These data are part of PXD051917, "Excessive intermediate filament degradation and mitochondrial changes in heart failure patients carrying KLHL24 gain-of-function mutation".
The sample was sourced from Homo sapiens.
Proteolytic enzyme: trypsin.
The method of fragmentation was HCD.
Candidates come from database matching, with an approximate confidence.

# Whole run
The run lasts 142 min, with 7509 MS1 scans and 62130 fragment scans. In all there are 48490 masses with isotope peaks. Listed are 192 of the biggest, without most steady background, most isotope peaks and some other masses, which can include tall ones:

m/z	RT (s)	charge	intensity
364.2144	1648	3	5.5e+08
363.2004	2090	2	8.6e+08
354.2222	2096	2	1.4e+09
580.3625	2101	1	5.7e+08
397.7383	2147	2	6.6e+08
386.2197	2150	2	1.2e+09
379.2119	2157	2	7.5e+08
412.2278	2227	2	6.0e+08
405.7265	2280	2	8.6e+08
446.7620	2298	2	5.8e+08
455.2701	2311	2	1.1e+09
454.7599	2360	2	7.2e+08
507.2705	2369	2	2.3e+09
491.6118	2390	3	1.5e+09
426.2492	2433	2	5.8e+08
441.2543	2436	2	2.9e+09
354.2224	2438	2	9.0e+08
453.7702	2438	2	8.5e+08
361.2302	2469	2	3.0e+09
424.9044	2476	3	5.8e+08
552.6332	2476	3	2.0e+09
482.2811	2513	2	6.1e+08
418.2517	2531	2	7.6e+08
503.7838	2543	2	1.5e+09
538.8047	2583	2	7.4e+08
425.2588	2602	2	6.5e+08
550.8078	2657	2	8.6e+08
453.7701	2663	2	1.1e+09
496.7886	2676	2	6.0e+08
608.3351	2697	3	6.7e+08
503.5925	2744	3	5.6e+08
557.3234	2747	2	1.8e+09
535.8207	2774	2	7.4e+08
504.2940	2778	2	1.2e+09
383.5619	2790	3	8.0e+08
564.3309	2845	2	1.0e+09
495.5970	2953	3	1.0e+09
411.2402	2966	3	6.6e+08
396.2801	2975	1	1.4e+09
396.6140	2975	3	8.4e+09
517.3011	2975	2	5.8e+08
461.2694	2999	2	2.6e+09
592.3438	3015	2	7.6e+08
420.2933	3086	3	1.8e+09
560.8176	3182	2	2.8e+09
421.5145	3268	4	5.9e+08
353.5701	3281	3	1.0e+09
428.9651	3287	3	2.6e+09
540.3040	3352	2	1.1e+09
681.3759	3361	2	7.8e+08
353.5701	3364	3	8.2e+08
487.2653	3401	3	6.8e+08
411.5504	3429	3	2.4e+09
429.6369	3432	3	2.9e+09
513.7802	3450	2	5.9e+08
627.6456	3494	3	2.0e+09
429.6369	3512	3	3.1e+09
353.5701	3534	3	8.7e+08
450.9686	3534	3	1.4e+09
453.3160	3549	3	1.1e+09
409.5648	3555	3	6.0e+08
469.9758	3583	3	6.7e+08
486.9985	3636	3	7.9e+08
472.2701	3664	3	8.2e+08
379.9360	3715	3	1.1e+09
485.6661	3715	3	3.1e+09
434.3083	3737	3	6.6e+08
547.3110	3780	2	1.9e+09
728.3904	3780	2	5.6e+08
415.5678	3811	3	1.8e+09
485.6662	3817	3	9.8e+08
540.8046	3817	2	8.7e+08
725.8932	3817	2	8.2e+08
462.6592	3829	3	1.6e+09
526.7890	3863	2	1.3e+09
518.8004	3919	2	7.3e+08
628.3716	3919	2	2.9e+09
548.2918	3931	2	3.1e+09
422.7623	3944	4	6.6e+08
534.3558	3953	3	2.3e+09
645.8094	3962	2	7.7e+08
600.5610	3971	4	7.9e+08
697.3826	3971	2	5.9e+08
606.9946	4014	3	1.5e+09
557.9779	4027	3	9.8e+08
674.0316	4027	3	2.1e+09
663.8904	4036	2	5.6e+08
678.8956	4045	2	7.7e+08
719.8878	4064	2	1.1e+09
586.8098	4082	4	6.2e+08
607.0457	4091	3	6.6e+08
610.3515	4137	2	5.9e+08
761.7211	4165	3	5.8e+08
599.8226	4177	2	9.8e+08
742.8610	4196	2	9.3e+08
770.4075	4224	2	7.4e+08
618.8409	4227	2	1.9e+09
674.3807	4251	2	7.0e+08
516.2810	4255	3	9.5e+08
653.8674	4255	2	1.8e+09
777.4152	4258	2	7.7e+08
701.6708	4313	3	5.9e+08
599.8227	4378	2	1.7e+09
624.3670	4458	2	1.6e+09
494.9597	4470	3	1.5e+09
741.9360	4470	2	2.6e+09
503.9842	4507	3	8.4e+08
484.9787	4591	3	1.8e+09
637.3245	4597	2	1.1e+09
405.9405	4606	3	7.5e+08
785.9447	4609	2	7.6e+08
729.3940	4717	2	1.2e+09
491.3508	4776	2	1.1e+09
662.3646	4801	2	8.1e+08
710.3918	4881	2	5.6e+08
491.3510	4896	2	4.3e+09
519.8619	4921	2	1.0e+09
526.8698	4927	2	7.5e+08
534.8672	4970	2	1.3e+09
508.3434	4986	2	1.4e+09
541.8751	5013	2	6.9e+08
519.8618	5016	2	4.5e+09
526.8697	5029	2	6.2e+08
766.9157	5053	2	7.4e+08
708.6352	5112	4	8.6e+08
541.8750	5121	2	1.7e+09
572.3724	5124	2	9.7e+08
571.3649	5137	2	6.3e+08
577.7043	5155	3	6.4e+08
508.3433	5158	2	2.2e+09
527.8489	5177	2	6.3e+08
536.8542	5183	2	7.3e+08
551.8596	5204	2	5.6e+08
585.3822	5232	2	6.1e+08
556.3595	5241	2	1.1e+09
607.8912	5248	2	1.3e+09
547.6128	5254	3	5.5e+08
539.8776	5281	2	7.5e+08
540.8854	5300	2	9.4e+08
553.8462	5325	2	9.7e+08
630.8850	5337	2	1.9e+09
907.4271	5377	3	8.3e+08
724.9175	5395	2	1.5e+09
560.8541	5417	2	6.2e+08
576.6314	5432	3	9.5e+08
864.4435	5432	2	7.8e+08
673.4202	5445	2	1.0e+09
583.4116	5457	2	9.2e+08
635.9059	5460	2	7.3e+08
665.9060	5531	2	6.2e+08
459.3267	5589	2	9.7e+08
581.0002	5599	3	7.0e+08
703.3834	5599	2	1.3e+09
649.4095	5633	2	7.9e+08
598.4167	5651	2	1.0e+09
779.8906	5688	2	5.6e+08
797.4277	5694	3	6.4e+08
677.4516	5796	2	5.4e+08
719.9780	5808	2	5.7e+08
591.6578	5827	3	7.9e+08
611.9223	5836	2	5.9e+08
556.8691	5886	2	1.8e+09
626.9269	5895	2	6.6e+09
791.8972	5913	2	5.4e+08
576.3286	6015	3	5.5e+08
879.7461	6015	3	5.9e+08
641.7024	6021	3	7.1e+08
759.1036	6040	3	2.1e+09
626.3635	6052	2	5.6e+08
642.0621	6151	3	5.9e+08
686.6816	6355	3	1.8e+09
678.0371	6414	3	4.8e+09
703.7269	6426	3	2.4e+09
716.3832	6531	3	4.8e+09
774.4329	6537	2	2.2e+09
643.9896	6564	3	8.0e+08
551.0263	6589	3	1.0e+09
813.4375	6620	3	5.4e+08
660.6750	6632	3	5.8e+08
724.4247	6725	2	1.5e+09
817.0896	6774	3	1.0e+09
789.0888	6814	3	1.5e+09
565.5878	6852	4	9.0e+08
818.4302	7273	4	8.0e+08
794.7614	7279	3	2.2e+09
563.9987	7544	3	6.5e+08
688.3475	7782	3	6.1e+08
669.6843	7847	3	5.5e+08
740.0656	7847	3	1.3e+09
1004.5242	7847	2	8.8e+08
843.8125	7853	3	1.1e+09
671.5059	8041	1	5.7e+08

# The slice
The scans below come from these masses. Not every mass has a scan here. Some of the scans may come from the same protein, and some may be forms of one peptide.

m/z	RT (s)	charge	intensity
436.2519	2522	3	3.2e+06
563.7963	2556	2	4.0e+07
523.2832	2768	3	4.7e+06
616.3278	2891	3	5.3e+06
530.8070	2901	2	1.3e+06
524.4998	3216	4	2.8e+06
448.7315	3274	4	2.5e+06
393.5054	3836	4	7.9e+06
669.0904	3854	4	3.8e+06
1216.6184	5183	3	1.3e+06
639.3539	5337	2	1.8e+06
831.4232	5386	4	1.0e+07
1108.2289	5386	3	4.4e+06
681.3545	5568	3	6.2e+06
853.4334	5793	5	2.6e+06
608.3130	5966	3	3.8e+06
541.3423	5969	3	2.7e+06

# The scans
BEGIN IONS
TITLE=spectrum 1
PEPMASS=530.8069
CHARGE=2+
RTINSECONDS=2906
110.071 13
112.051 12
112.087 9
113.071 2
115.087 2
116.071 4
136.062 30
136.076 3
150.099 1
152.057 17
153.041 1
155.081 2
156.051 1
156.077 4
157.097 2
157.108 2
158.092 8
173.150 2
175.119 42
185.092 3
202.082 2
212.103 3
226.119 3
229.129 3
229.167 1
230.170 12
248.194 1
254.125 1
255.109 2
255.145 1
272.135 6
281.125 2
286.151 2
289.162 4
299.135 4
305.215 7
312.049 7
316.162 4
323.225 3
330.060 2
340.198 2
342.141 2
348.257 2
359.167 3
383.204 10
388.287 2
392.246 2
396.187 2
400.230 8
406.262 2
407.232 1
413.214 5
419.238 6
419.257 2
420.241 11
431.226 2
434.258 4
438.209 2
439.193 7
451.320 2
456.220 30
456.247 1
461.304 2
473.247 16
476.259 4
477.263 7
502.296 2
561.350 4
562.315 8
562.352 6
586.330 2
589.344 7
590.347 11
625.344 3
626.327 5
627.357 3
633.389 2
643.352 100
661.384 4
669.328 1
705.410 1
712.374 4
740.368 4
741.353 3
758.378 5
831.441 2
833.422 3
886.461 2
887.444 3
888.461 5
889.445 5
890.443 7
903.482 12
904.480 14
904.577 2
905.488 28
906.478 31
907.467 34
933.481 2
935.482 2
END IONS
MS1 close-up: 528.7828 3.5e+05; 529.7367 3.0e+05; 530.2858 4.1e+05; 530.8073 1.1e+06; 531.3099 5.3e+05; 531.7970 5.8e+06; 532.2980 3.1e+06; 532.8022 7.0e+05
Call: (tmtpro)-EQVPGAR
Assignment confidence: more likely than not, 80%
Alternatives: anything else (less likely, 20%)
Marked peaks:
* 112.087 = imm(R-NH3)
* 157.108 = y1-H2O
* 158.092 = y1-NH3
* 175.119 = y1
* 229.129 = y2-NH3
* 286.151 = y3-NH3
* 305.215 = whole tag
* 383.204 = y4-NH3
* 400.230 = y4
* 406.262 = a1
* 434.258 = b1
* 562.315 = b2
* 627.357 = y6
* 633.389 = a3
* 661.384 = b3

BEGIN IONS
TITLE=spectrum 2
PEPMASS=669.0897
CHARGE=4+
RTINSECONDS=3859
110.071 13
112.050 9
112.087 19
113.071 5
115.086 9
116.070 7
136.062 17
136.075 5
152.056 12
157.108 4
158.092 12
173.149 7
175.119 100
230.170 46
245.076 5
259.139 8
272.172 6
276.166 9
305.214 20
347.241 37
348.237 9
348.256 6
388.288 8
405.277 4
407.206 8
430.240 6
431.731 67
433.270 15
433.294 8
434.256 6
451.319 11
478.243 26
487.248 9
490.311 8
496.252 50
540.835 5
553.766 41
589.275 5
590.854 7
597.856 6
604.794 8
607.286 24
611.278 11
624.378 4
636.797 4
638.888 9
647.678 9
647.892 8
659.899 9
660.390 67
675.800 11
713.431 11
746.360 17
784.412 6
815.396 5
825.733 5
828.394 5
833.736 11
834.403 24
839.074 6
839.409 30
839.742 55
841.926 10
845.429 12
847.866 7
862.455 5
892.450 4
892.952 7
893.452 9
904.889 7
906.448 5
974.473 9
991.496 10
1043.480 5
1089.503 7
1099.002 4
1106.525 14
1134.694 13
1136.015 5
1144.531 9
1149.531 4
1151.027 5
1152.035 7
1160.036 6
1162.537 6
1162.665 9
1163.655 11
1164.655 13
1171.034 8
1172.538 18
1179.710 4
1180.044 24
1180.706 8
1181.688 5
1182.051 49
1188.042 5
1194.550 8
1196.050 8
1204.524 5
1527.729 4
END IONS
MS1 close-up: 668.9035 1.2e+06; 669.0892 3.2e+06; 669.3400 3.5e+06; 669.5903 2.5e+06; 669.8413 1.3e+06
Call: (tmtpro)-QK(tmtpro)NTNEEDDEVREAMTR
Assignment confidence: almost certain, 99%
Alternatives: none
Marked peaks:
* 112.087 = imm(R-NH3)
* 157.108 = y1-H2O
* 158.092 = y1-NH3
* 175.119 = y1
* 245.076 = ED internal
* 259.139 = y2-NH3
* 276.166 = y2
* 305.214 = whole tag
* 405.277 = a1
* 407.206 = y3
* 431.731 = y7(2+)
* 433.270 = b1
* 433.294 = b2(2+)
* 478.243 = y4
* 487.248 = y8-H2O(2+)
* 490.311 = b3(2+)
* 496.252 = y8(2+)
* 540.835 = b4(2+)
* 553.766 = y9(2+)
* 589.275 = y5-H2O
* 597.856 = b5(2+)
* 607.286 = y5
* 611.278 = y10(2+)
* 675.800 = y11(2+)
* 746.360 = y6-NH3
* 784.412 = b8(2+)
* 841.926 = b9(2+)
* 845.429 = y7-NH3
* 847.866 = y14(2+)
* 862.455 = y7
* 904.889 = y15(2+)
* 906.448 = b10(2+)
* 974.473 = y8-NH3
* 991.496 = y8
* 1089.503 = y9-NH3
* 1106.525 = y9
* 1204.524 = y10-NH3

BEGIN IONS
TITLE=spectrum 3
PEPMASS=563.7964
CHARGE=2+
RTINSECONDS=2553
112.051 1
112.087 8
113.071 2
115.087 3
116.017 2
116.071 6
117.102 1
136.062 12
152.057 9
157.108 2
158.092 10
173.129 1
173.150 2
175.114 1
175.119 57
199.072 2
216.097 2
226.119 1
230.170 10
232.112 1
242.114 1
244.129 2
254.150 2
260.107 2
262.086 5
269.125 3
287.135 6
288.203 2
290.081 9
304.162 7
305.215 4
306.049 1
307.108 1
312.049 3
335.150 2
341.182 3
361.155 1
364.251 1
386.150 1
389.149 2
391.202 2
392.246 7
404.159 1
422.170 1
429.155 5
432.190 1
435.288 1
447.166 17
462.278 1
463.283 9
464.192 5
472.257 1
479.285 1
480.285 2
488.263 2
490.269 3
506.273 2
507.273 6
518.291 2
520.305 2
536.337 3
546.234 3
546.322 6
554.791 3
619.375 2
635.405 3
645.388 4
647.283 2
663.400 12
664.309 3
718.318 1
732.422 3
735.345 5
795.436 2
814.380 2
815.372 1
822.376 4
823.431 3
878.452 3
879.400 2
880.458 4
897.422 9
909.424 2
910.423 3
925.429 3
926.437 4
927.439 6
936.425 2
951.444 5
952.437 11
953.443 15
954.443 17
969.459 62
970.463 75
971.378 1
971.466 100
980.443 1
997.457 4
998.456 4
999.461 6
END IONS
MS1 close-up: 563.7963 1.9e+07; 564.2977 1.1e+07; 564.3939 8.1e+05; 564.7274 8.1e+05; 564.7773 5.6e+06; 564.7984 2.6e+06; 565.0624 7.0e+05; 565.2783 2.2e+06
Call: (tmtpro)-SATVC(cam)ER
Assignment confidence: highly likely, 95%
Alternatives: none
Marked peaks:
* 112.087 = imm(R-NH3)
* 157.108 = y1-H2O
* 158.092 = y1-NH3
* 175.119 = y1
* 287.135 = y2-NH3
* 304.162 = y2
* 305.215 = whole tag
* 361.155 = TVC(cam) internal
* 364.251 = a1
* 389.149 = VC(cam)E internal
* 392.246 = b1
* 432.190 = ATVC(cam) internal
* 435.288 = a2
* 447.166 = y3-NH3
* 463.283 = b2
* 464.192 = y3
* 536.337 = a3
* 546.234 = y4-NH3
* 546.322 = b3-H2O
* 554.791 = prec-H2O(2+)
* 635.405 = a4
* 645.388 = b4-H2O
* 647.283 = y5-NH3
* 663.400 = b4
* 664.309 = y5
* 718.318 = y6-NH3
* 735.345 = y6
* 795.436 = a5
* 823.431 = b5

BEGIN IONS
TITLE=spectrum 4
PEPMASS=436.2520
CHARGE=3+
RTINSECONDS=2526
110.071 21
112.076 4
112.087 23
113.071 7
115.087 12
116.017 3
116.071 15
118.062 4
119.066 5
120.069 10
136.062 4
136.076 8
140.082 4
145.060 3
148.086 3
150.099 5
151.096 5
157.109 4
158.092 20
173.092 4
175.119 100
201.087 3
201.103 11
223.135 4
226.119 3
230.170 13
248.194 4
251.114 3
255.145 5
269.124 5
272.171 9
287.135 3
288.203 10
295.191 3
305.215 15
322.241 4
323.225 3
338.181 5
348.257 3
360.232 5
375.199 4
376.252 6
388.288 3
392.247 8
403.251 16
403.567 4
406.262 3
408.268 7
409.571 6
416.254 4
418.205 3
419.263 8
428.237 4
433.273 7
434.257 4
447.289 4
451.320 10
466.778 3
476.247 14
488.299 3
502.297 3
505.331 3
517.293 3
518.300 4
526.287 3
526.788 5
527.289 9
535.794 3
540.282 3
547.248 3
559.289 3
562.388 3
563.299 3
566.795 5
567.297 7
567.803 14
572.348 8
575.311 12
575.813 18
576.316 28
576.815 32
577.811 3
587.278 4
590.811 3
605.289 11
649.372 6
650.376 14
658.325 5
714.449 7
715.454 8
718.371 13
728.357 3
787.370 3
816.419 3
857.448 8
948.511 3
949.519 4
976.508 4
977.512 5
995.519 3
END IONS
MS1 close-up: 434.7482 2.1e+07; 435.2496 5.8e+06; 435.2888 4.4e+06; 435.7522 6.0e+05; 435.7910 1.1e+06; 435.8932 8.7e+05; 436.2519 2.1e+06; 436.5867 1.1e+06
Call: (tmtpro)-QRLETAER
Assignment confidence: almost certain, 99%
Alternatives: none
Marked peaks:
* 112.087 = imm(R-NH3)
* 157.109 = y1-H2O
* 158.092 = y1-NH3
* 175.119 = y1
* 287.135 = y2-NH3
* 295.191 = b2(2+)
* 305.215 = whole tag
* 375.199 = y3
* 416.254 = b4(2+)
* 433.273 = b1
* 466.778 = b5(2+)
* 476.247 = y4
* 502.297 = b6(2+)
* 572.348 = b2-NH3
* 587.278 = y5-H2O
* 605.289 = y5
* 718.371 = y6
* 857.448 = y7-NH3

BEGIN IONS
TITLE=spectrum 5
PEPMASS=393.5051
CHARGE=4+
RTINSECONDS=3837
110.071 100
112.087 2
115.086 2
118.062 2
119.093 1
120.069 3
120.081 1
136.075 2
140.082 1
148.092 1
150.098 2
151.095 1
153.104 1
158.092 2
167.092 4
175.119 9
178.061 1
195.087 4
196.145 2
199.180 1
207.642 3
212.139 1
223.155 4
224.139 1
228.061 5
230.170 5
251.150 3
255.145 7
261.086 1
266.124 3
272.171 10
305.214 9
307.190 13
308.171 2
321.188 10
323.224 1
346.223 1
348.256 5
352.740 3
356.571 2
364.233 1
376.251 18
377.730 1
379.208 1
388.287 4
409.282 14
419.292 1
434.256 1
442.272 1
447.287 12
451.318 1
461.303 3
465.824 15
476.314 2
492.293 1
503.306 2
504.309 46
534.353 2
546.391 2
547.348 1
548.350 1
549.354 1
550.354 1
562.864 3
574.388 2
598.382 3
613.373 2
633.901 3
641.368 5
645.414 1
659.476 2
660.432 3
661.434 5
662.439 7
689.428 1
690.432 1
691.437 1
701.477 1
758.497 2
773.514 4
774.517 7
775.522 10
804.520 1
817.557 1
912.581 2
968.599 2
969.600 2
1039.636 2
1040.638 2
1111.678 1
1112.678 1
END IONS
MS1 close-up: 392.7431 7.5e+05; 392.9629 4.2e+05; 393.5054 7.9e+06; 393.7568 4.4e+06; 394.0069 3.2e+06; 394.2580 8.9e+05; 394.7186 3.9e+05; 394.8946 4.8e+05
Call: (tmtpro)-AAGHLLK(tmtpro)PR
Assignment confidence: almost certain, 99%
Alternatives: none
Marked peaks:
* 110.071 = imm(H)
* 112.087 = imm(R-NH3)
* 158.092 = y1-NH3
* 167.092 = GH-CO internal
* 175.119 = y1
* 195.087 = GH internal
* 223.155 = HL-CO internal
* 251.150 = HL internal
* 255.145 = y2-NH3
* 266.124 = AGH internal
* 272.171 = y2
* 305.214 = whole tag
* 308.171 = GHL internal
* 321.188 = b4(2+)
* 348.256 = a1
* 352.740 = y3(2+)
* 356.571 = y6(3+)
* 364.233 = HLL internal
* 376.251 = b1
* 377.730 = b5(2+)
* 379.208 = AGHL internal
* 409.282 = y4(2+)
* 419.292 = a2
* 447.287 = b2
* 465.824 = y5(2+)
* 476.314 = a3
* 504.309 = b3
* 534.353 = y6(2+)
* 546.391 = LK(tmtpro) internal
* 562.864 = y7(2+)
* 598.382 = y8(2+)
* 613.373 = a4
* 641.368 = b4
* 659.476 = LLK(tmtpro) internal
* 690.432 = b8-NH3(2+)
* 817.557 = y4

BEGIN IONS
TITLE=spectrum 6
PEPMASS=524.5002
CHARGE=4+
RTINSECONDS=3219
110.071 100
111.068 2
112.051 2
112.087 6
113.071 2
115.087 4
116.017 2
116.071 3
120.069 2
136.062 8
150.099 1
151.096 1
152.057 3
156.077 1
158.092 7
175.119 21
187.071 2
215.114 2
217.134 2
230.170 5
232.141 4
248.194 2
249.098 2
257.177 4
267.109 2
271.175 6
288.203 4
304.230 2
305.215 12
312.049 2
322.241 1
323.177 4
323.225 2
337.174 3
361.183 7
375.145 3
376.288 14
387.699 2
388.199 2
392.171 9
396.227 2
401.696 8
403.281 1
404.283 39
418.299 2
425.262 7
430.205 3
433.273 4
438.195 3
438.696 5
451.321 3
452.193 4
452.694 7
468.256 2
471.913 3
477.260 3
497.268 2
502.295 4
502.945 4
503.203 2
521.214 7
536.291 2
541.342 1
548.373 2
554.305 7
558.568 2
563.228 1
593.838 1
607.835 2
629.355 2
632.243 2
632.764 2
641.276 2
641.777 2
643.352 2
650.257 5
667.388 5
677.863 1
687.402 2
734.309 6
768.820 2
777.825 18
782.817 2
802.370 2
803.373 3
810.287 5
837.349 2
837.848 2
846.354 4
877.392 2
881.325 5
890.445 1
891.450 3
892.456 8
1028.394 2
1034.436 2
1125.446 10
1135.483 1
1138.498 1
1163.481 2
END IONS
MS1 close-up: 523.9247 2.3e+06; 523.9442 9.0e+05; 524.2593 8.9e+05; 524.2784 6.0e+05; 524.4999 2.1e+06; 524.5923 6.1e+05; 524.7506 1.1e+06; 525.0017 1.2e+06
Call: (tmtpro)-VHSGERPFAC(cam)EEC(cam)GR
Assignment confidence: almost certain, 99%
Alternatives: none
Marked peaks:
* 110.071 = imm(H)
* 112.087 = imm(R-NH3)
* 158.092 = y1-NH3
* 175.119 = y1
* 187.071 = GE internal
* 215.114 = y2-NH3
* 232.141 = y2
* 271.175 = b2(2+)
* 305.215 = whole tag
* 375.145 = y3-NH3
* 376.288 = a1
* 392.171 = y3
* 404.283 = b1
* 430.205 = SGER internal
* 477.260 = b6-NH3(2+)
* 503.203 = y4-H2O
* 521.214 = y4
* 541.342 = b2
* 563.228 = y9(2+)
* 607.835 = b8(2+)
* 632.243 = y5-H2O
* 632.764 = y10-NH3(2+)
* 641.276 = y10(2+)
* 641.777 = y10(2+) 13C
* 643.352 = b9(2+)
* 650.257 = y5
* 667.388 = b4-H2O
* 734.309 = y12(2+)
* 768.820 = y13-H2O(2+)
* 777.825 = y13(2+)
* 810.287 = y6
* 837.349 = y14-H2O(2+)
* 837.848 = y14-NH3(2+)
* 846.354 = y14(2+)
* 881.325 = y7
* 1028.394 = y8
* 1125.446 = y9

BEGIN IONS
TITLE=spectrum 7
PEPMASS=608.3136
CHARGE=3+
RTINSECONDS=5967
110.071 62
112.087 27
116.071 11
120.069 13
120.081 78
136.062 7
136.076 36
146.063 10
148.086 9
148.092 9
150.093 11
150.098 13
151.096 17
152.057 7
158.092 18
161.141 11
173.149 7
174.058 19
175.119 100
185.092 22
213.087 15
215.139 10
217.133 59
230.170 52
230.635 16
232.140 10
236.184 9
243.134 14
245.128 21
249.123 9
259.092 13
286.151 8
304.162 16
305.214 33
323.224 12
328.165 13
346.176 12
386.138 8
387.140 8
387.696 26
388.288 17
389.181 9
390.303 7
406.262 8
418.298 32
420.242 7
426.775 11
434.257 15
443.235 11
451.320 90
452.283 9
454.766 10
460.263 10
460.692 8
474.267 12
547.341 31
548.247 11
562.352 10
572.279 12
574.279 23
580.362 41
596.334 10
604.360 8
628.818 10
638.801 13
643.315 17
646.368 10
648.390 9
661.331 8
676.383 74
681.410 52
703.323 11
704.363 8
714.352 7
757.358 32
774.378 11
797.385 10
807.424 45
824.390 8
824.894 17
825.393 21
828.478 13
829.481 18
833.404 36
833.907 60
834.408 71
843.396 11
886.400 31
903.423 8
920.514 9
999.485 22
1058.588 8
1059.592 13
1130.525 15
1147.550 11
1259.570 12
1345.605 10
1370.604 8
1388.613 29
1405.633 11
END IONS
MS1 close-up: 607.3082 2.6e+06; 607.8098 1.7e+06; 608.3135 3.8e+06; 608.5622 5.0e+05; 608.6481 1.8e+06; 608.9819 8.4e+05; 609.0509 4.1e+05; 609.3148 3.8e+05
Call: (tmtpro)-IEEMLENAERER
Assignment confidence: almost certain, 99%
Alternatives: none
Marked peaks:
* 112.087 = imm(R-NH3)
* 158.092 = y1-NH3
* 175.119 = y1
* 230.635 = y3(2+)
* 286.151 = y2-H2O
* 304.162 = y2
* 305.214 = whole tag
* 387.696 = y6(2+)
* 390.303 = a1
* 418.298 = b1
* 443.235 = y3-NH3
* 460.263 = y3
* 547.341 = b2
* 572.279 = y4-NH3
* 574.279 = y9(2+)
* 638.801 = y10(2+)
* 643.315 = y5-NH3
* 648.390 = a3
* 676.383 = b3
* 703.323 = y11(2+)
* 757.358 = y6-NH3
* 774.378 = y6
* 807.424 = b4
* 886.400 = y7-NH3
* 903.423 = y7
* 920.514 = b5
* 999.485 = y8-NH3
* 1130.525 = y9-NH3
* 1147.550 = y9
* 1259.570 = y10-NH3
* 1388.613 = y11-NH3
* 1405.633 = y11

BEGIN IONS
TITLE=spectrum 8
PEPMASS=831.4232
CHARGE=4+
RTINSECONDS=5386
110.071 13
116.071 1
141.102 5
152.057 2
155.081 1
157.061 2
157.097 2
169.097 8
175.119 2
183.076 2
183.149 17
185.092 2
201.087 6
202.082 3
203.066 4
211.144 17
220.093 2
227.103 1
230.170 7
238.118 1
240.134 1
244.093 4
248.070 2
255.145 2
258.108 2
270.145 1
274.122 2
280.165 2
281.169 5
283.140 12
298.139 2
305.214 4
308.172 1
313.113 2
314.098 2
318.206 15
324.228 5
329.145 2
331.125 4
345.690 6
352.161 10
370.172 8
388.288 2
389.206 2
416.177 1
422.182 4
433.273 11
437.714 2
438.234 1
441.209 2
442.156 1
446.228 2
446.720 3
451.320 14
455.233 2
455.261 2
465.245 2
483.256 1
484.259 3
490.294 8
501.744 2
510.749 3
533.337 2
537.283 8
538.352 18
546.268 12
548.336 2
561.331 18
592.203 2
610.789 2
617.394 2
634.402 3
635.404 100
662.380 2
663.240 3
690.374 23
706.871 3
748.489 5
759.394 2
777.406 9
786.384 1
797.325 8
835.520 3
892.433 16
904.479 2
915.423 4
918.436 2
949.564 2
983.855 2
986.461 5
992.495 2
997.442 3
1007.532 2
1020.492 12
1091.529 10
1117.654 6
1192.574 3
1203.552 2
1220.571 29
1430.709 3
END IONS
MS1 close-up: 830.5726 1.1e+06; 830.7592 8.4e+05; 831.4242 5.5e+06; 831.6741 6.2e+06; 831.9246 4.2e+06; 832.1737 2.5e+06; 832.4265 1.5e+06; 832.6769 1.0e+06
Call: (tmtpro)-QGAESDQAEPIIC(cam)SSGAEAPANSLPSK(tmtpro)
Assignment confidence: almost certain, 99%
Alternatives: none
Marked peaks:
* 141.102 = AP-CO internal
* 157.097 = PS-CO internal
* 169.097 = AP internal
* 183.076 = AE-H2O internal
* 183.149 = PI-CO internal
* 185.092 = PS internal
* 201.087 = AE internal
* 202.082 = NS internal
* 203.066 = SD internal
* 211.144 = PI internal
* 227.103 = EP internal
* 240.134 = APA internal
* 244.093 = DQ internal
* 248.070 = C(cam)S internal
* 258.108 = GAE internal
* 274.122 = IC(cam) internal
* 283.140 = PAN internal
* 298.139 = AEP internal
* 305.214 = whole tag
* 313.113 = SDQ-H2O internal
* 318.206 = y3(2+)
* 324.228 = PII internal
* 329.145 = QAE internal
* 331.125 = SDQ internal
* 370.172 = PANS internal
* 433.273 = b1
* 451.320 = y1
* 483.256 = PANSL internal
* 484.259 = PIIC(cam) internal
* 490.294 = b2
* 533.337 = a3
* 538.352 = y2
* 561.331 = b3
* 617.394 = y3-H2O
* 635.404 = y3
* 662.380 = a4
* 690.374 = b4
* 748.489 = y4
* 759.394 = b5-H2O
* 777.406 = b5
* 835.520 = y5
* 892.433 = b6
* 949.564 = y6
* 992.495 = a7
* 1020.492 = b7
* 1091.529 = b8
* 1117.654 = y8
* 1192.574 = a9
* 1203.552 = b9-NH3
* 1220.571 = b9
* 1430.709 = b11

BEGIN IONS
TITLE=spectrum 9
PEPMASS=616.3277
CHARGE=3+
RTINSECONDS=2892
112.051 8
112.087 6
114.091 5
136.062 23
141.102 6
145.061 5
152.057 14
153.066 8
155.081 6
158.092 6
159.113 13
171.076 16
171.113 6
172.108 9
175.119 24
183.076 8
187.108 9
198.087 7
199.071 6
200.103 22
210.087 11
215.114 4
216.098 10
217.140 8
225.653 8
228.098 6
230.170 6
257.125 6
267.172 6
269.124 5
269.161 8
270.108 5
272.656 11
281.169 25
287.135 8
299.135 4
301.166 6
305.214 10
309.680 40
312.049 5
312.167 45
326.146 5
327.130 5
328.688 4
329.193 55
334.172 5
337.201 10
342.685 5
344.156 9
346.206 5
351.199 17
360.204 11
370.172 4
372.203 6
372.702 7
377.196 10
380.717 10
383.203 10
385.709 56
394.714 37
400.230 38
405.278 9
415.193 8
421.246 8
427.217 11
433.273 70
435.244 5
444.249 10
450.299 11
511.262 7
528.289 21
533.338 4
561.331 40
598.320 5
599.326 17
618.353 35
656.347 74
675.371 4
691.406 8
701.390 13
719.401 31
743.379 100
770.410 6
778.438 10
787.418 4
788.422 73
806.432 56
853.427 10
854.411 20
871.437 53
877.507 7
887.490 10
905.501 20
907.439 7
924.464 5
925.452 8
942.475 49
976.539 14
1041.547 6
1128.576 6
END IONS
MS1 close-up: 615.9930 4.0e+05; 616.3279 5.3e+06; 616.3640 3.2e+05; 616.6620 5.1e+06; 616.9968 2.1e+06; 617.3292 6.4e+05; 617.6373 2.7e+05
Call: (tmtpro)-QQGTSVAQSGAQAPGR
Assignment confidence: almost certain, 99%
Alternatives: none
Marked peaks:
* 112.087 = imm(R-NH3)
* 145.061 = SG internal
* 155.081 = PG internal
* 158.092 = y1-NH3
* 159.113 = SV-CO internal
* 171.113 = VA internal
* 172.108 = AQ-CO internal
* 175.119 = y1
* 187.108 = SV internal
* 198.087 = QS-H2O internal
* 200.103 = AQ internal
* 215.114 = y2-NH3
* 216.098 = QS internal
* 257.125 = GAQ internal
* 269.124 = QGT-H2O internal
* 287.135 = QGT internal
* 305.214 = whole tag
* 312.167 = y3-NH3
* 329.193 = y3
* 344.156 = AQSG internal
* 383.203 = y4-NH3
* 400.230 = y4
* 405.278 = a1
* 427.217 = y9-H2O(2+)
* 433.273 = b1
* 511.262 = y5-NH3
* 528.289 = y5
* 533.338 = a2
* 561.331 = b2
* 599.326 = y6
* 618.353 = b3
* 656.347 = y7
* 691.406 = a4
* 701.390 = b4-H2O
* 719.401 = b4
* 743.379 = y8
* 778.438 = a5
* 788.422 = b5-H2O
* 806.432 = b5
* 853.427 = y9-H2O
* 854.411 = y9-NH3
* 871.437 = y9
* 877.507 = a6
* 887.490 = b6-H2O
* 905.501 = b6
* 924.464 = y10-H2O
* 925.452 = y10-NH3
* 942.475 = y10
* 976.539 = b7
* 1041.547 = y11
* 1128.576 = y12

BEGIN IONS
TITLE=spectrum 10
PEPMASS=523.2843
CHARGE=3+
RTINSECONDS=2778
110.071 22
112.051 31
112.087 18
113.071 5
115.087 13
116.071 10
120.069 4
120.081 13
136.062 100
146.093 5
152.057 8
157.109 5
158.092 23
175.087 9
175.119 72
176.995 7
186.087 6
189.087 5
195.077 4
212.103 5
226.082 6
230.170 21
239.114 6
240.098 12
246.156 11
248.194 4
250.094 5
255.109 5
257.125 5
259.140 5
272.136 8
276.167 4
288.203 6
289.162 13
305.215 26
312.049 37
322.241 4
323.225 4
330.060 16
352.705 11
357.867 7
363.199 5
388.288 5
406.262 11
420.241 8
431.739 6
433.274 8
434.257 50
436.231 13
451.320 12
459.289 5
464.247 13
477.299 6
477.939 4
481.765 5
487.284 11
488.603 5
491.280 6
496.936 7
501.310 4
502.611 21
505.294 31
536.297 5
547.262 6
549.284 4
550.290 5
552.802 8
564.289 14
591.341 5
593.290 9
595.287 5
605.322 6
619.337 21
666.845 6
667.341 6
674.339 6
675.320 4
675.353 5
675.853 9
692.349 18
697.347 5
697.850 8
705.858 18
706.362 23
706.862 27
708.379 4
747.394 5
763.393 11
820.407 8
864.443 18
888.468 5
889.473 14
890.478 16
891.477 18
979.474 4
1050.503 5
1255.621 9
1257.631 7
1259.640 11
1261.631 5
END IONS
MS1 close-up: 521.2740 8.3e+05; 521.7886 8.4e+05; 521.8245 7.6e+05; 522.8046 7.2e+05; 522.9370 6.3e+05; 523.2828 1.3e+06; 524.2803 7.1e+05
Call: (tmtpro)-GRADTGLETSTR
Assignment confidence: almost certain, 99%
Alternatives: none
Marked peaks:
* 112.087 = imm(R-NH3)
* 157.109 = y1-H2O
* 158.092 = y1-NH3
* 175.119 = y1
* 259.140 = y2-NH3
* 276.167 = y2
* 305.215 = whole tag
* 352.705 = b4(2+)
* 363.199 = y3
* 431.739 = b6(2+)
* 464.247 = y4
* 501.310 = b2-NH3
* 552.802 = b8(2+)
* 593.290 = y5
* 763.393 = y7
* 864.443 = y8
* 979.474 = y9
* 1050.503 = y10
Probable co-eluting peptide: (tmtpro)-EANQQQQFNR, charge 3, m/z 522.94; its peaks: y2 289.162, y3 436.231, b2 505.294, y4 564.289, b3 619.337, y5 692.349, b4 747.394, y6 820.407

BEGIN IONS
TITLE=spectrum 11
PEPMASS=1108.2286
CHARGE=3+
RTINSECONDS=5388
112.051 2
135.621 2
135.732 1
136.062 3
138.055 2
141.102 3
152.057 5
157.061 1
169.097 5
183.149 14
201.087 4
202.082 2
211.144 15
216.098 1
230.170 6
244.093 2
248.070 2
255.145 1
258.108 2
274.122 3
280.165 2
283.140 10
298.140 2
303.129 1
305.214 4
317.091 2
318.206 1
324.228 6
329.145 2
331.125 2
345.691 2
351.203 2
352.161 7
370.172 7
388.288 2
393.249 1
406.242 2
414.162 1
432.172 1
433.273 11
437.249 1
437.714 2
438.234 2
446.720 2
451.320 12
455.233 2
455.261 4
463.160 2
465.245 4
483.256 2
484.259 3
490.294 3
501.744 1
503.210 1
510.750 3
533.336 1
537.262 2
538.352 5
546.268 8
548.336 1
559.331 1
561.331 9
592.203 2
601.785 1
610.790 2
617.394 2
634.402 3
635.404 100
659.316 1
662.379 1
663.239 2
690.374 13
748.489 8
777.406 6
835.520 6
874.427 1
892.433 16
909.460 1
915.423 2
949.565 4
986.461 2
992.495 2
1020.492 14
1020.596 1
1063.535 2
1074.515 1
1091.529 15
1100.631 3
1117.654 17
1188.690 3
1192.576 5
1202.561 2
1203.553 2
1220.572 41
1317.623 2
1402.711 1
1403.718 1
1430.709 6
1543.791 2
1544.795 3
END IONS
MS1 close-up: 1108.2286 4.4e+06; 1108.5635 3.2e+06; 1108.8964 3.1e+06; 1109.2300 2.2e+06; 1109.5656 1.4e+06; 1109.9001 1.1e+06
Same neutral mass as scan 8, at another charge and at about the same time. Recurring here: scan 8's y1, y2, y3, y3(2+), y4, y5, y6 and y8.
Call: (tmtpro)-QGAESDQAEPIIC(cam)SSGAEAPANSLPSK(tmtpro)
Assignment confidence: almost certain, 99%
Alternatives: none
Marked peaks:
* 141.102 = AP-CO internal
* 169.097 = AP internal
* 183.149 = PI-CO internal
* 201.087 = AE internal
* 202.082 = NS internal
* 211.144 = PI internal
* 216.098 = SGA internal
* 244.093 = DQ internal
* 248.070 = C(cam)S internal
* 258.108 = GAE internal
* 274.122 = IC(cam) internal
* 283.140 = PAN internal
* 298.140 = AEP internal
* 303.129 = SSGA internal
* 305.214 = whole tag
* 318.206 = y3(2+)
* 324.228 = PII internal
* 329.145 = QAE internal
* 331.125 = SDQ internal
* 370.172 = PANS internal
* 433.273 = b1
* 451.320 = y1
* 483.256 = PANSL internal
* 484.259 = PIIC(cam) internal
* 490.294 = b2
* 533.336 = a3
* 538.352 = y2
* 559.331 = y8(2+)
* 561.331 = b3
* 617.394 = y3-H2O
* 635.404 = y3
* 662.379 = a4
* 690.374 = b4
* 748.489 = y4
* 777.406 = b5
* 835.520 = y5
* 874.427 = b6-H2O
* 892.433 = b6
* 949.565 = y6
* 992.495 = a7
* 1020.492 = b7
* 1020.596 = y7
* 1063.535 = a8
* 1091.529 = b8
* 1100.631 = y8-NH3
* 1117.654 = y8
* 1188.690 = y9
* 1192.576 = a9
* 1202.561 = b9-H2O
* 1203.553 = b9-NH3
* 1220.572 = b9
* 1317.623 = b10
* 1402.711 = a11
* 1403.718 = a11 13C
* 1430.709 = b11
* 1543.791 = b12
* 1544.795 = b12 13C

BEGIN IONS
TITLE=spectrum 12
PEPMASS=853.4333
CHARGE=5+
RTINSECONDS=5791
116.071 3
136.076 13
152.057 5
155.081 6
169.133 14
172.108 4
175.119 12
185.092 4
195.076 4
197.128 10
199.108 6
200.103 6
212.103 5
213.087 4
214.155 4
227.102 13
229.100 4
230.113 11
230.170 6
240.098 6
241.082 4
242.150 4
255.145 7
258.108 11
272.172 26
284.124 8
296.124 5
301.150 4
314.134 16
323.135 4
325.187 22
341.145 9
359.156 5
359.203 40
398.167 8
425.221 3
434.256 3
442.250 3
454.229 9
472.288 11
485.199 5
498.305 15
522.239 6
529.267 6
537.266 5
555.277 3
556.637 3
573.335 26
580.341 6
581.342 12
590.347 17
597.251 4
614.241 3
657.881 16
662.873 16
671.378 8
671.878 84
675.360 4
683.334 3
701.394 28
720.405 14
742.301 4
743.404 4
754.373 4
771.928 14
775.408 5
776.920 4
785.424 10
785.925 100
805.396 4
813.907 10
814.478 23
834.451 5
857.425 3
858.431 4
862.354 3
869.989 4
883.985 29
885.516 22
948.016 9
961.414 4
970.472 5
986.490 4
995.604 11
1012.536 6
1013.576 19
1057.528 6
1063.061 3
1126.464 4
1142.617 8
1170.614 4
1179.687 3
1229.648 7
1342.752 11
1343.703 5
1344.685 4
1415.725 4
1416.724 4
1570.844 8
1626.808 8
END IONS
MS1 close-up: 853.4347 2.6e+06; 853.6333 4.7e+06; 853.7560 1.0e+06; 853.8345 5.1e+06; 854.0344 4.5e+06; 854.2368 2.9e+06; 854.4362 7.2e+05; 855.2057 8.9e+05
Call: (tmtpro)-EK(tmtpro)EPSYPMPVQETQAPESPGENSEQALQTLSPR
Assignment confidence: almost certain, 99%
Alternatives: none
Marked peaks:
* 136.076 = imm(Y)
* 155.081 = PG internal
* 169.133 = PV-CO internal
* 172.108 = QA-CO internal
* 175.119 = y1
* 185.092 = PS internal
* 197.128 = PV internal
* 199.108 = EP-CO internal
* 200.103 = QA internal
* 212.103 = TQ-H2O internal
* 214.155 = LQ-CO internal
* 227.102 = EP internal
* 229.100 = PM internal
* 230.113 = TQ internal
* 240.098 = QE-H2O internal
* 242.150 = LQ internal
* 255.145 = y2-NH3
* 258.108 = QE internal
* 272.172 = y2
* 284.124 = PGE internal
* 296.124 = EPS-H2O internal
* 301.150 = TQA internal
* 314.134 = EPS internal
* 325.187 = PVQ internal
* 341.145 = QET-H2O internal
* 359.156 = QET internal
* 359.203 = y3
* 398.167 = PGEN internal
* 425.221 = PMPV internal
* 434.256 = b1
* 454.229 = PVQE internal
* 472.288 = y4
* 485.199 = PGENS internal
* 498.305 = b3(2+)
* 555.277 = PVQET internal
* 573.335 = y5
* 581.342 = b5-H2O(2+)
* 590.347 = b5(2+)
* 597.251 = PESPGE internal
* 614.241 = PGENSE internal
* 662.873 = b6-H2O(2+)
* 671.878 = b6(2+)
* 683.334 = PVQETQ internal
* 701.394 = y6
* 720.405 = b7(2+)
* 776.920 = b8-H2O(2+)
* 785.925 = b8(2+)
* 805.396 = y15-NH3(2+)
* 813.907 = y15(2+)
* 814.478 = y7
* 834.451 = b9(2+)
* 857.425 = y16(2+)
* 883.985 = b10(2+)
* 885.516 = y8
* 948.016 = b11(2+)
* 970.472 = y18(2+)
* 995.604 = b3
* 1012.536 = b12(2+)
* 1013.576 = y9
* 1063.061 = b13(2+)
* 1142.617 = y10
* 1179.687 = b5
* 1229.648 = y11
* 1342.752 = b6
* 1343.703 = y12
* 1570.844 = b8
* 1626.808 = y15

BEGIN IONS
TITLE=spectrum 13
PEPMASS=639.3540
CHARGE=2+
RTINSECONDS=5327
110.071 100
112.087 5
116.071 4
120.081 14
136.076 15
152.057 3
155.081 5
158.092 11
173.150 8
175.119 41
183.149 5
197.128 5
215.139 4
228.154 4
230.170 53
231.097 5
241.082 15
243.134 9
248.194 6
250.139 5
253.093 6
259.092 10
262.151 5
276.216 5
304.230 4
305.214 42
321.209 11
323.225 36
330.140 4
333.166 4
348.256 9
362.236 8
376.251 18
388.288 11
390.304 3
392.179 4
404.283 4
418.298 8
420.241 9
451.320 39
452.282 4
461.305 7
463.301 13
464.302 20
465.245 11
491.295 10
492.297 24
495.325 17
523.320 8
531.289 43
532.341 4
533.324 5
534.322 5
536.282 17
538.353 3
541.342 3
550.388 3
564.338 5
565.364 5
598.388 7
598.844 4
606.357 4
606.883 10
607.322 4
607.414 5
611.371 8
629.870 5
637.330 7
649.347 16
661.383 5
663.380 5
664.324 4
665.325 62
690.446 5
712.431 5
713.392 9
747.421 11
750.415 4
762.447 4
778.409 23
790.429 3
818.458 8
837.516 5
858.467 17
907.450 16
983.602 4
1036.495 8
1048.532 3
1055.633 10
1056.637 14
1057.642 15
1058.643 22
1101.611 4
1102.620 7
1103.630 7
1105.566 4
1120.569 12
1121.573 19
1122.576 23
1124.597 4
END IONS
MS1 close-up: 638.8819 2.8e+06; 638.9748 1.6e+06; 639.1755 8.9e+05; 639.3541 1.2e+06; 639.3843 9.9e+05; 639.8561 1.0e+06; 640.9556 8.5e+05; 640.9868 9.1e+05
Call: (tmtpro)-DIVDALGDR
Assignment confidence: highly likely, 90%
Alternatives: none
Marked peaks:
* 112.087 = imm(R-NH3)
* 158.092 = y1-NH3
* 175.119 = y1
* 305.214 = whole tag
* 330.140 = y3-NH3
* 420.241 = b1
* 531.289 = y5
* 533.324 = b2
* 747.421 = b4
* 818.458 = b5
* 858.467 = y8

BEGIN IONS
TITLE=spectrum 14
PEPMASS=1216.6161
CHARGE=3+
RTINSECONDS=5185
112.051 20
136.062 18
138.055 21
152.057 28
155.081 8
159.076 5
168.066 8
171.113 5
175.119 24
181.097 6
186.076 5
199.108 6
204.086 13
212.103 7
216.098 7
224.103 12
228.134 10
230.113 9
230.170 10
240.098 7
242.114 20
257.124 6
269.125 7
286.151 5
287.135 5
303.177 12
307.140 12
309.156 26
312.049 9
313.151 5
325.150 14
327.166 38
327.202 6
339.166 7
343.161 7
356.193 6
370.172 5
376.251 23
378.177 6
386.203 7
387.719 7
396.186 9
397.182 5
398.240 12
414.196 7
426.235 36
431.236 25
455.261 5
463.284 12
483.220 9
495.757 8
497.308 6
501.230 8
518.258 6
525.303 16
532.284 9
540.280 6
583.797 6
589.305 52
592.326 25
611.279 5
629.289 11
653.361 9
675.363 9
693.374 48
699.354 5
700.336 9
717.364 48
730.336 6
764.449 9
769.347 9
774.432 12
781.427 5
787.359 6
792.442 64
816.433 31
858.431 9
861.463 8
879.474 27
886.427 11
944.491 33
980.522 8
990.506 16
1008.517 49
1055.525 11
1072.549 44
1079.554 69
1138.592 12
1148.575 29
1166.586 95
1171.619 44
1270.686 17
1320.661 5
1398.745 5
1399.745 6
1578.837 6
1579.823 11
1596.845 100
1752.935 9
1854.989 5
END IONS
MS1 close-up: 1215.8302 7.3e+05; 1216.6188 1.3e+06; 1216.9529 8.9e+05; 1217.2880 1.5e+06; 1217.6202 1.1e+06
Call: (tmtpro)-ASETVSEASPGSTASQTGVPTQVVQQVQGTQQR
Assignment confidence: almost certain, 99%
Alternatives: none
Marked peaks:
* 155.081 = PG internal
* 159.076 = AS internal
* 171.113 = PT-CO internal
* 175.119 = y1
* 181.097 = PT-H2O internal
* 199.108 = PT internal
* 212.103 = QT-H2O internal
* 216.098 = SQ internal
* 224.103 = SPG-H2O internal
* 228.134 = QV internal
* 230.113 = QT internal
* 242.114 = SPG internal
* 257.124 = QQ internal
* 269.125 = ASQ-H2O internal
* 286.151 = y2-NH3
* 287.135 = ASQ internal
* 303.177 = y2
* 309.156 = PTQ-H2O internal
* 313.151 = ASPG internal
* 327.166 = PTQ internal
* 327.202 = QVV internal
* 343.161 = PGST internal
* 356.193 = VQQ internal
* 376.251 = b1
* 386.203 = QTGV internal
* 414.196 = PGSTA internal
* 426.235 = VPTQ internal
* 431.236 = y3
* 455.261 = QVVQ internal
* 463.284 = b2
* 501.230 = PGSTAS internal
* 525.303 = PTQVV internal
* 532.284 = y4
* 589.305 = y5
* 592.326 = b3
* 653.361 = PTQVVQ internal
* 675.363 = b4-H2O
* 693.374 = b4
* 699.354 = y6-H2O
* 700.336 = y6-NH3
* 717.364 = y6
* 764.449 = a5
* 774.432 = b5-H2O
* 792.442 = b5
* 816.433 = y7
* 861.463 = b6-H2O
* 879.474 = b6
* 944.491 = y8
* 980.522 = a7
* 990.506 = b7-H2O
* 1008.517 = b7
* 1055.525 = y9-NH3
* 1072.549 = y9
* 1079.554 = b8
* 1138.592 = a9
* 1148.575 = b9-H2O
* 1166.586 = b9
* 1171.619 = y10
* 1270.686 = y11
* 1320.661 = b11
* 1398.745 = y12
* 1399.745 = y12 13C
* 1578.837 = y14-H2O
* 1579.823 = y14-NH3
* 1596.845 = y14
* 1752.935 = y16

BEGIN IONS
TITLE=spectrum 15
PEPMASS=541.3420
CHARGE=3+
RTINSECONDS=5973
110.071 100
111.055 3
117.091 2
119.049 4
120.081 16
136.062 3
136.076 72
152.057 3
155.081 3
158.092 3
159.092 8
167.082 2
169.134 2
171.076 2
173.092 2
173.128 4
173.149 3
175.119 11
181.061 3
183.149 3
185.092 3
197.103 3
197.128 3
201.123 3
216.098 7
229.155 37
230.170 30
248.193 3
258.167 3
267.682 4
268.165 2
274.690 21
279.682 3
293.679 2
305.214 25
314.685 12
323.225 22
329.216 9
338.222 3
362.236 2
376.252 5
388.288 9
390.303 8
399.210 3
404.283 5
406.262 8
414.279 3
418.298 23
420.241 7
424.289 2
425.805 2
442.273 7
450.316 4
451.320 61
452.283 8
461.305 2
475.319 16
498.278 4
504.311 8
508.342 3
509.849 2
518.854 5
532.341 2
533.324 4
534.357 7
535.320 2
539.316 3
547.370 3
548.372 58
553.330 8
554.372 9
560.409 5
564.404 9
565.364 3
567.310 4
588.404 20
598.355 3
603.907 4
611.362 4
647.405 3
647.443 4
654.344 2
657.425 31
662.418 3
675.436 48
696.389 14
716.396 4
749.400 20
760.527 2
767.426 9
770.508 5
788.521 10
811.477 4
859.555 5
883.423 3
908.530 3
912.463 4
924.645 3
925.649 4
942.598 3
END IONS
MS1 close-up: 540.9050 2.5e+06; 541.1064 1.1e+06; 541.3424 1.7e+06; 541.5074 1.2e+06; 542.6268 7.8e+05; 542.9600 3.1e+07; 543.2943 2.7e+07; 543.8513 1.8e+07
Call: (tmtpro)-LGLSLATNPK(tmtpro)
Assignment confidence: almost certain, 99%
Alternatives: none
Marked peaks:
* 274.690 = y2(2+)
* 305.214 = whole tag
* 390.303 = a1
* 418.298 = b1
* 451.320 = y1
* 475.319 = b2
* 548.372 = y2
* 560.409 = a3
* 588.404 = b3
* 647.443 = a4
* 657.425 = b4-H2O
* 662.418 = y3
* 675.436 = b4
* 760.527 = a5
* 770.508 = b5-H2O
* 788.521 = b5
* 859.555 = b6
* 942.598 = b7-H2O

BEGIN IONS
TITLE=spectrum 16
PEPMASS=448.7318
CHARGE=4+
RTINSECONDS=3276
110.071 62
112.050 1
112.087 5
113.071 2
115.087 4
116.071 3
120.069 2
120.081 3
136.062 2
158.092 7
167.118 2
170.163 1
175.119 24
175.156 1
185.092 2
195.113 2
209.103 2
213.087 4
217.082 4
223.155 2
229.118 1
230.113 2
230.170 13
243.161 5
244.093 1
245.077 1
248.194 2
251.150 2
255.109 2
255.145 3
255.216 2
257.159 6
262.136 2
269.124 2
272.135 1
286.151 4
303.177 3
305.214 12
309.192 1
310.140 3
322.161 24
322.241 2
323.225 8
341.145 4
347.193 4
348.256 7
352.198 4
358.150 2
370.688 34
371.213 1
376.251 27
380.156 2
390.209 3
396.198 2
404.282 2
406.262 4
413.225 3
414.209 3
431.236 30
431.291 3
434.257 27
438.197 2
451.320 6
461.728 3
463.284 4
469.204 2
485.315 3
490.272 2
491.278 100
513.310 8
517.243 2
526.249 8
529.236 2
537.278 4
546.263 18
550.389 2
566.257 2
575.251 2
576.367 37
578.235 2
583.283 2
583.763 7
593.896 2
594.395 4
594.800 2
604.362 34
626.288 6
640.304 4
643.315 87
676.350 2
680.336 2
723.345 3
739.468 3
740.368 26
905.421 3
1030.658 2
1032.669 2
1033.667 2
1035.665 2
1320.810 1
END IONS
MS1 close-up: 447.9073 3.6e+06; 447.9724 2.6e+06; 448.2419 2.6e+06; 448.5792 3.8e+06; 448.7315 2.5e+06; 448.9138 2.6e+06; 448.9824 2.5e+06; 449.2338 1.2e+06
Call: (tmtpro)-AHLDEGGDRFTNR
Assignment confidence: almost certain, 99%
Alternatives: none
Marked peaks:
* 110.071 = imm(H)
* 112.087 = imm(R-NH3)
* 120.081 = imm(F)
* 158.092 = y1-NH3
* 175.119 = y1
* 244.093 = EGG internal
* 257.159 = b2(2+)
* 272.135 = y2-NH3
* 305.214 = whole tag
* 347.193 = y5(2+)
* 348.256 = a1
* 371.213 = b4(2+)
* 376.251 = b1
* 390.209 = y3
* 396.198 = y6-NH3(2+)
* 461.728 = y8(2+)
* 485.315 = a2
* 513.310 = b2
* 517.243 = y9-H2O(2+)
* 526.249 = y9(2+)
* 537.278 = y4
* 575.251 = y10-NH3(2+)
* 583.763 = y10(2+)
* 640.304 = y11(2+)
* 676.350 = y5-NH3
* 905.421 = y8-NH3
Probable co-eluting peptide: (tmtpro)-EGIPPDQQR, charge 3, m/z 448.58; its peaks: y2 303.177, y3 431.236, b2 491.278, y4 546.263, b3 604.362, y5 643.315, y6 740.368

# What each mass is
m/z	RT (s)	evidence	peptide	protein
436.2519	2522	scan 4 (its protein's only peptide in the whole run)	(tmtpro)-QRLETAER	MED7 (rests on one peptide)
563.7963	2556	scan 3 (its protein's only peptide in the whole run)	(tmtpro)-SATVC(cam)ER	SDF2 (rests on one peptide)
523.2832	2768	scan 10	(tmtpro)-GRADTGLETSTR	MRE11
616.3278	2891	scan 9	(tmtpro)-QQGTSVAQSGAQAPGR	REPIN1
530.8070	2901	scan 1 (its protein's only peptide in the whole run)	(tmtpro)-EQVPGAR (uncertain)	STARD13, if the peptide is right (rests on one peptide)
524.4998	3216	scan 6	(tmtpro)-VHSGERPFAC(cam)EEC(cam)GR	REPIN1
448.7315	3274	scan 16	(tmtpro)-AHLDEGGDRFTNR	ITGA11
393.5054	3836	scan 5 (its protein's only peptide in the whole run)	(tmtpro)-AAGHLLK(tmtpro)PR	METTL26 (rests on one peptide)
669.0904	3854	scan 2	(tmtpro)-QK(tmtpro)NTNEEDDEVREAMTR	MRE11
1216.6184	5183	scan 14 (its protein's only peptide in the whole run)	(tmtpro)-ASETVSEASPGSTASQTGVPTQVVQQVQGTQQR	RFX1 (rests on one peptide)
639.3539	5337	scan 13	(tmtpro)-DIVDALGDR	ITGA11 (or a close relative)
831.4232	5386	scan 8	(tmtpro)-QGAESDQAEPIIC(cam)SSGAEAPANSLPSK(tmtpro)	MAVS
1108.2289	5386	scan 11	(tmtpro)-QGAESDQAEPIIC(cam)SSGAEAPANSLPSK(tmtpro)	MAVS
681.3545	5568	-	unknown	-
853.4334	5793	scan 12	(tmtpro)-EK(tmtpro)EPSYPMPVQETQAPESPGENSEQALQTLSPR	MAVS
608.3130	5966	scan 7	(tmtpro)-IEEMLENAERER	MRE11
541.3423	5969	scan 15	(tmtpro)-LGLSLATNPK(tmtpro)	ITGA11

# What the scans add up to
- Scans 2, 7 and 10: 3 peptides of Double-strand break repair protein MRE11 (MRE11, P49959). These scans cover residues 340-351, 509-525 and 593-604 of its 708 residues.
- Scans 6 and 9: 2 peptides of DNA-binding protein REPIN1 (REPIN1, Q9BWE0). These scans cover residues 40-55 and 424-438 of its 567 residues.
- Scans 8, 11 and 12: 2 peptides of Mitochondrial antiviral-signaling protein (MAVS, Q7Z434). These scans cover residues 135-167 and 271-297 of its 540 residues.
- Scans 13, 15 and 16: 3 peptides of Integrin alpha-11 (ITGA11, Q9UKX5). These scans cover residues 105-114, 340-348 and 706-718 of its 1188 residues. 1 of the peptides could also come from a close relative.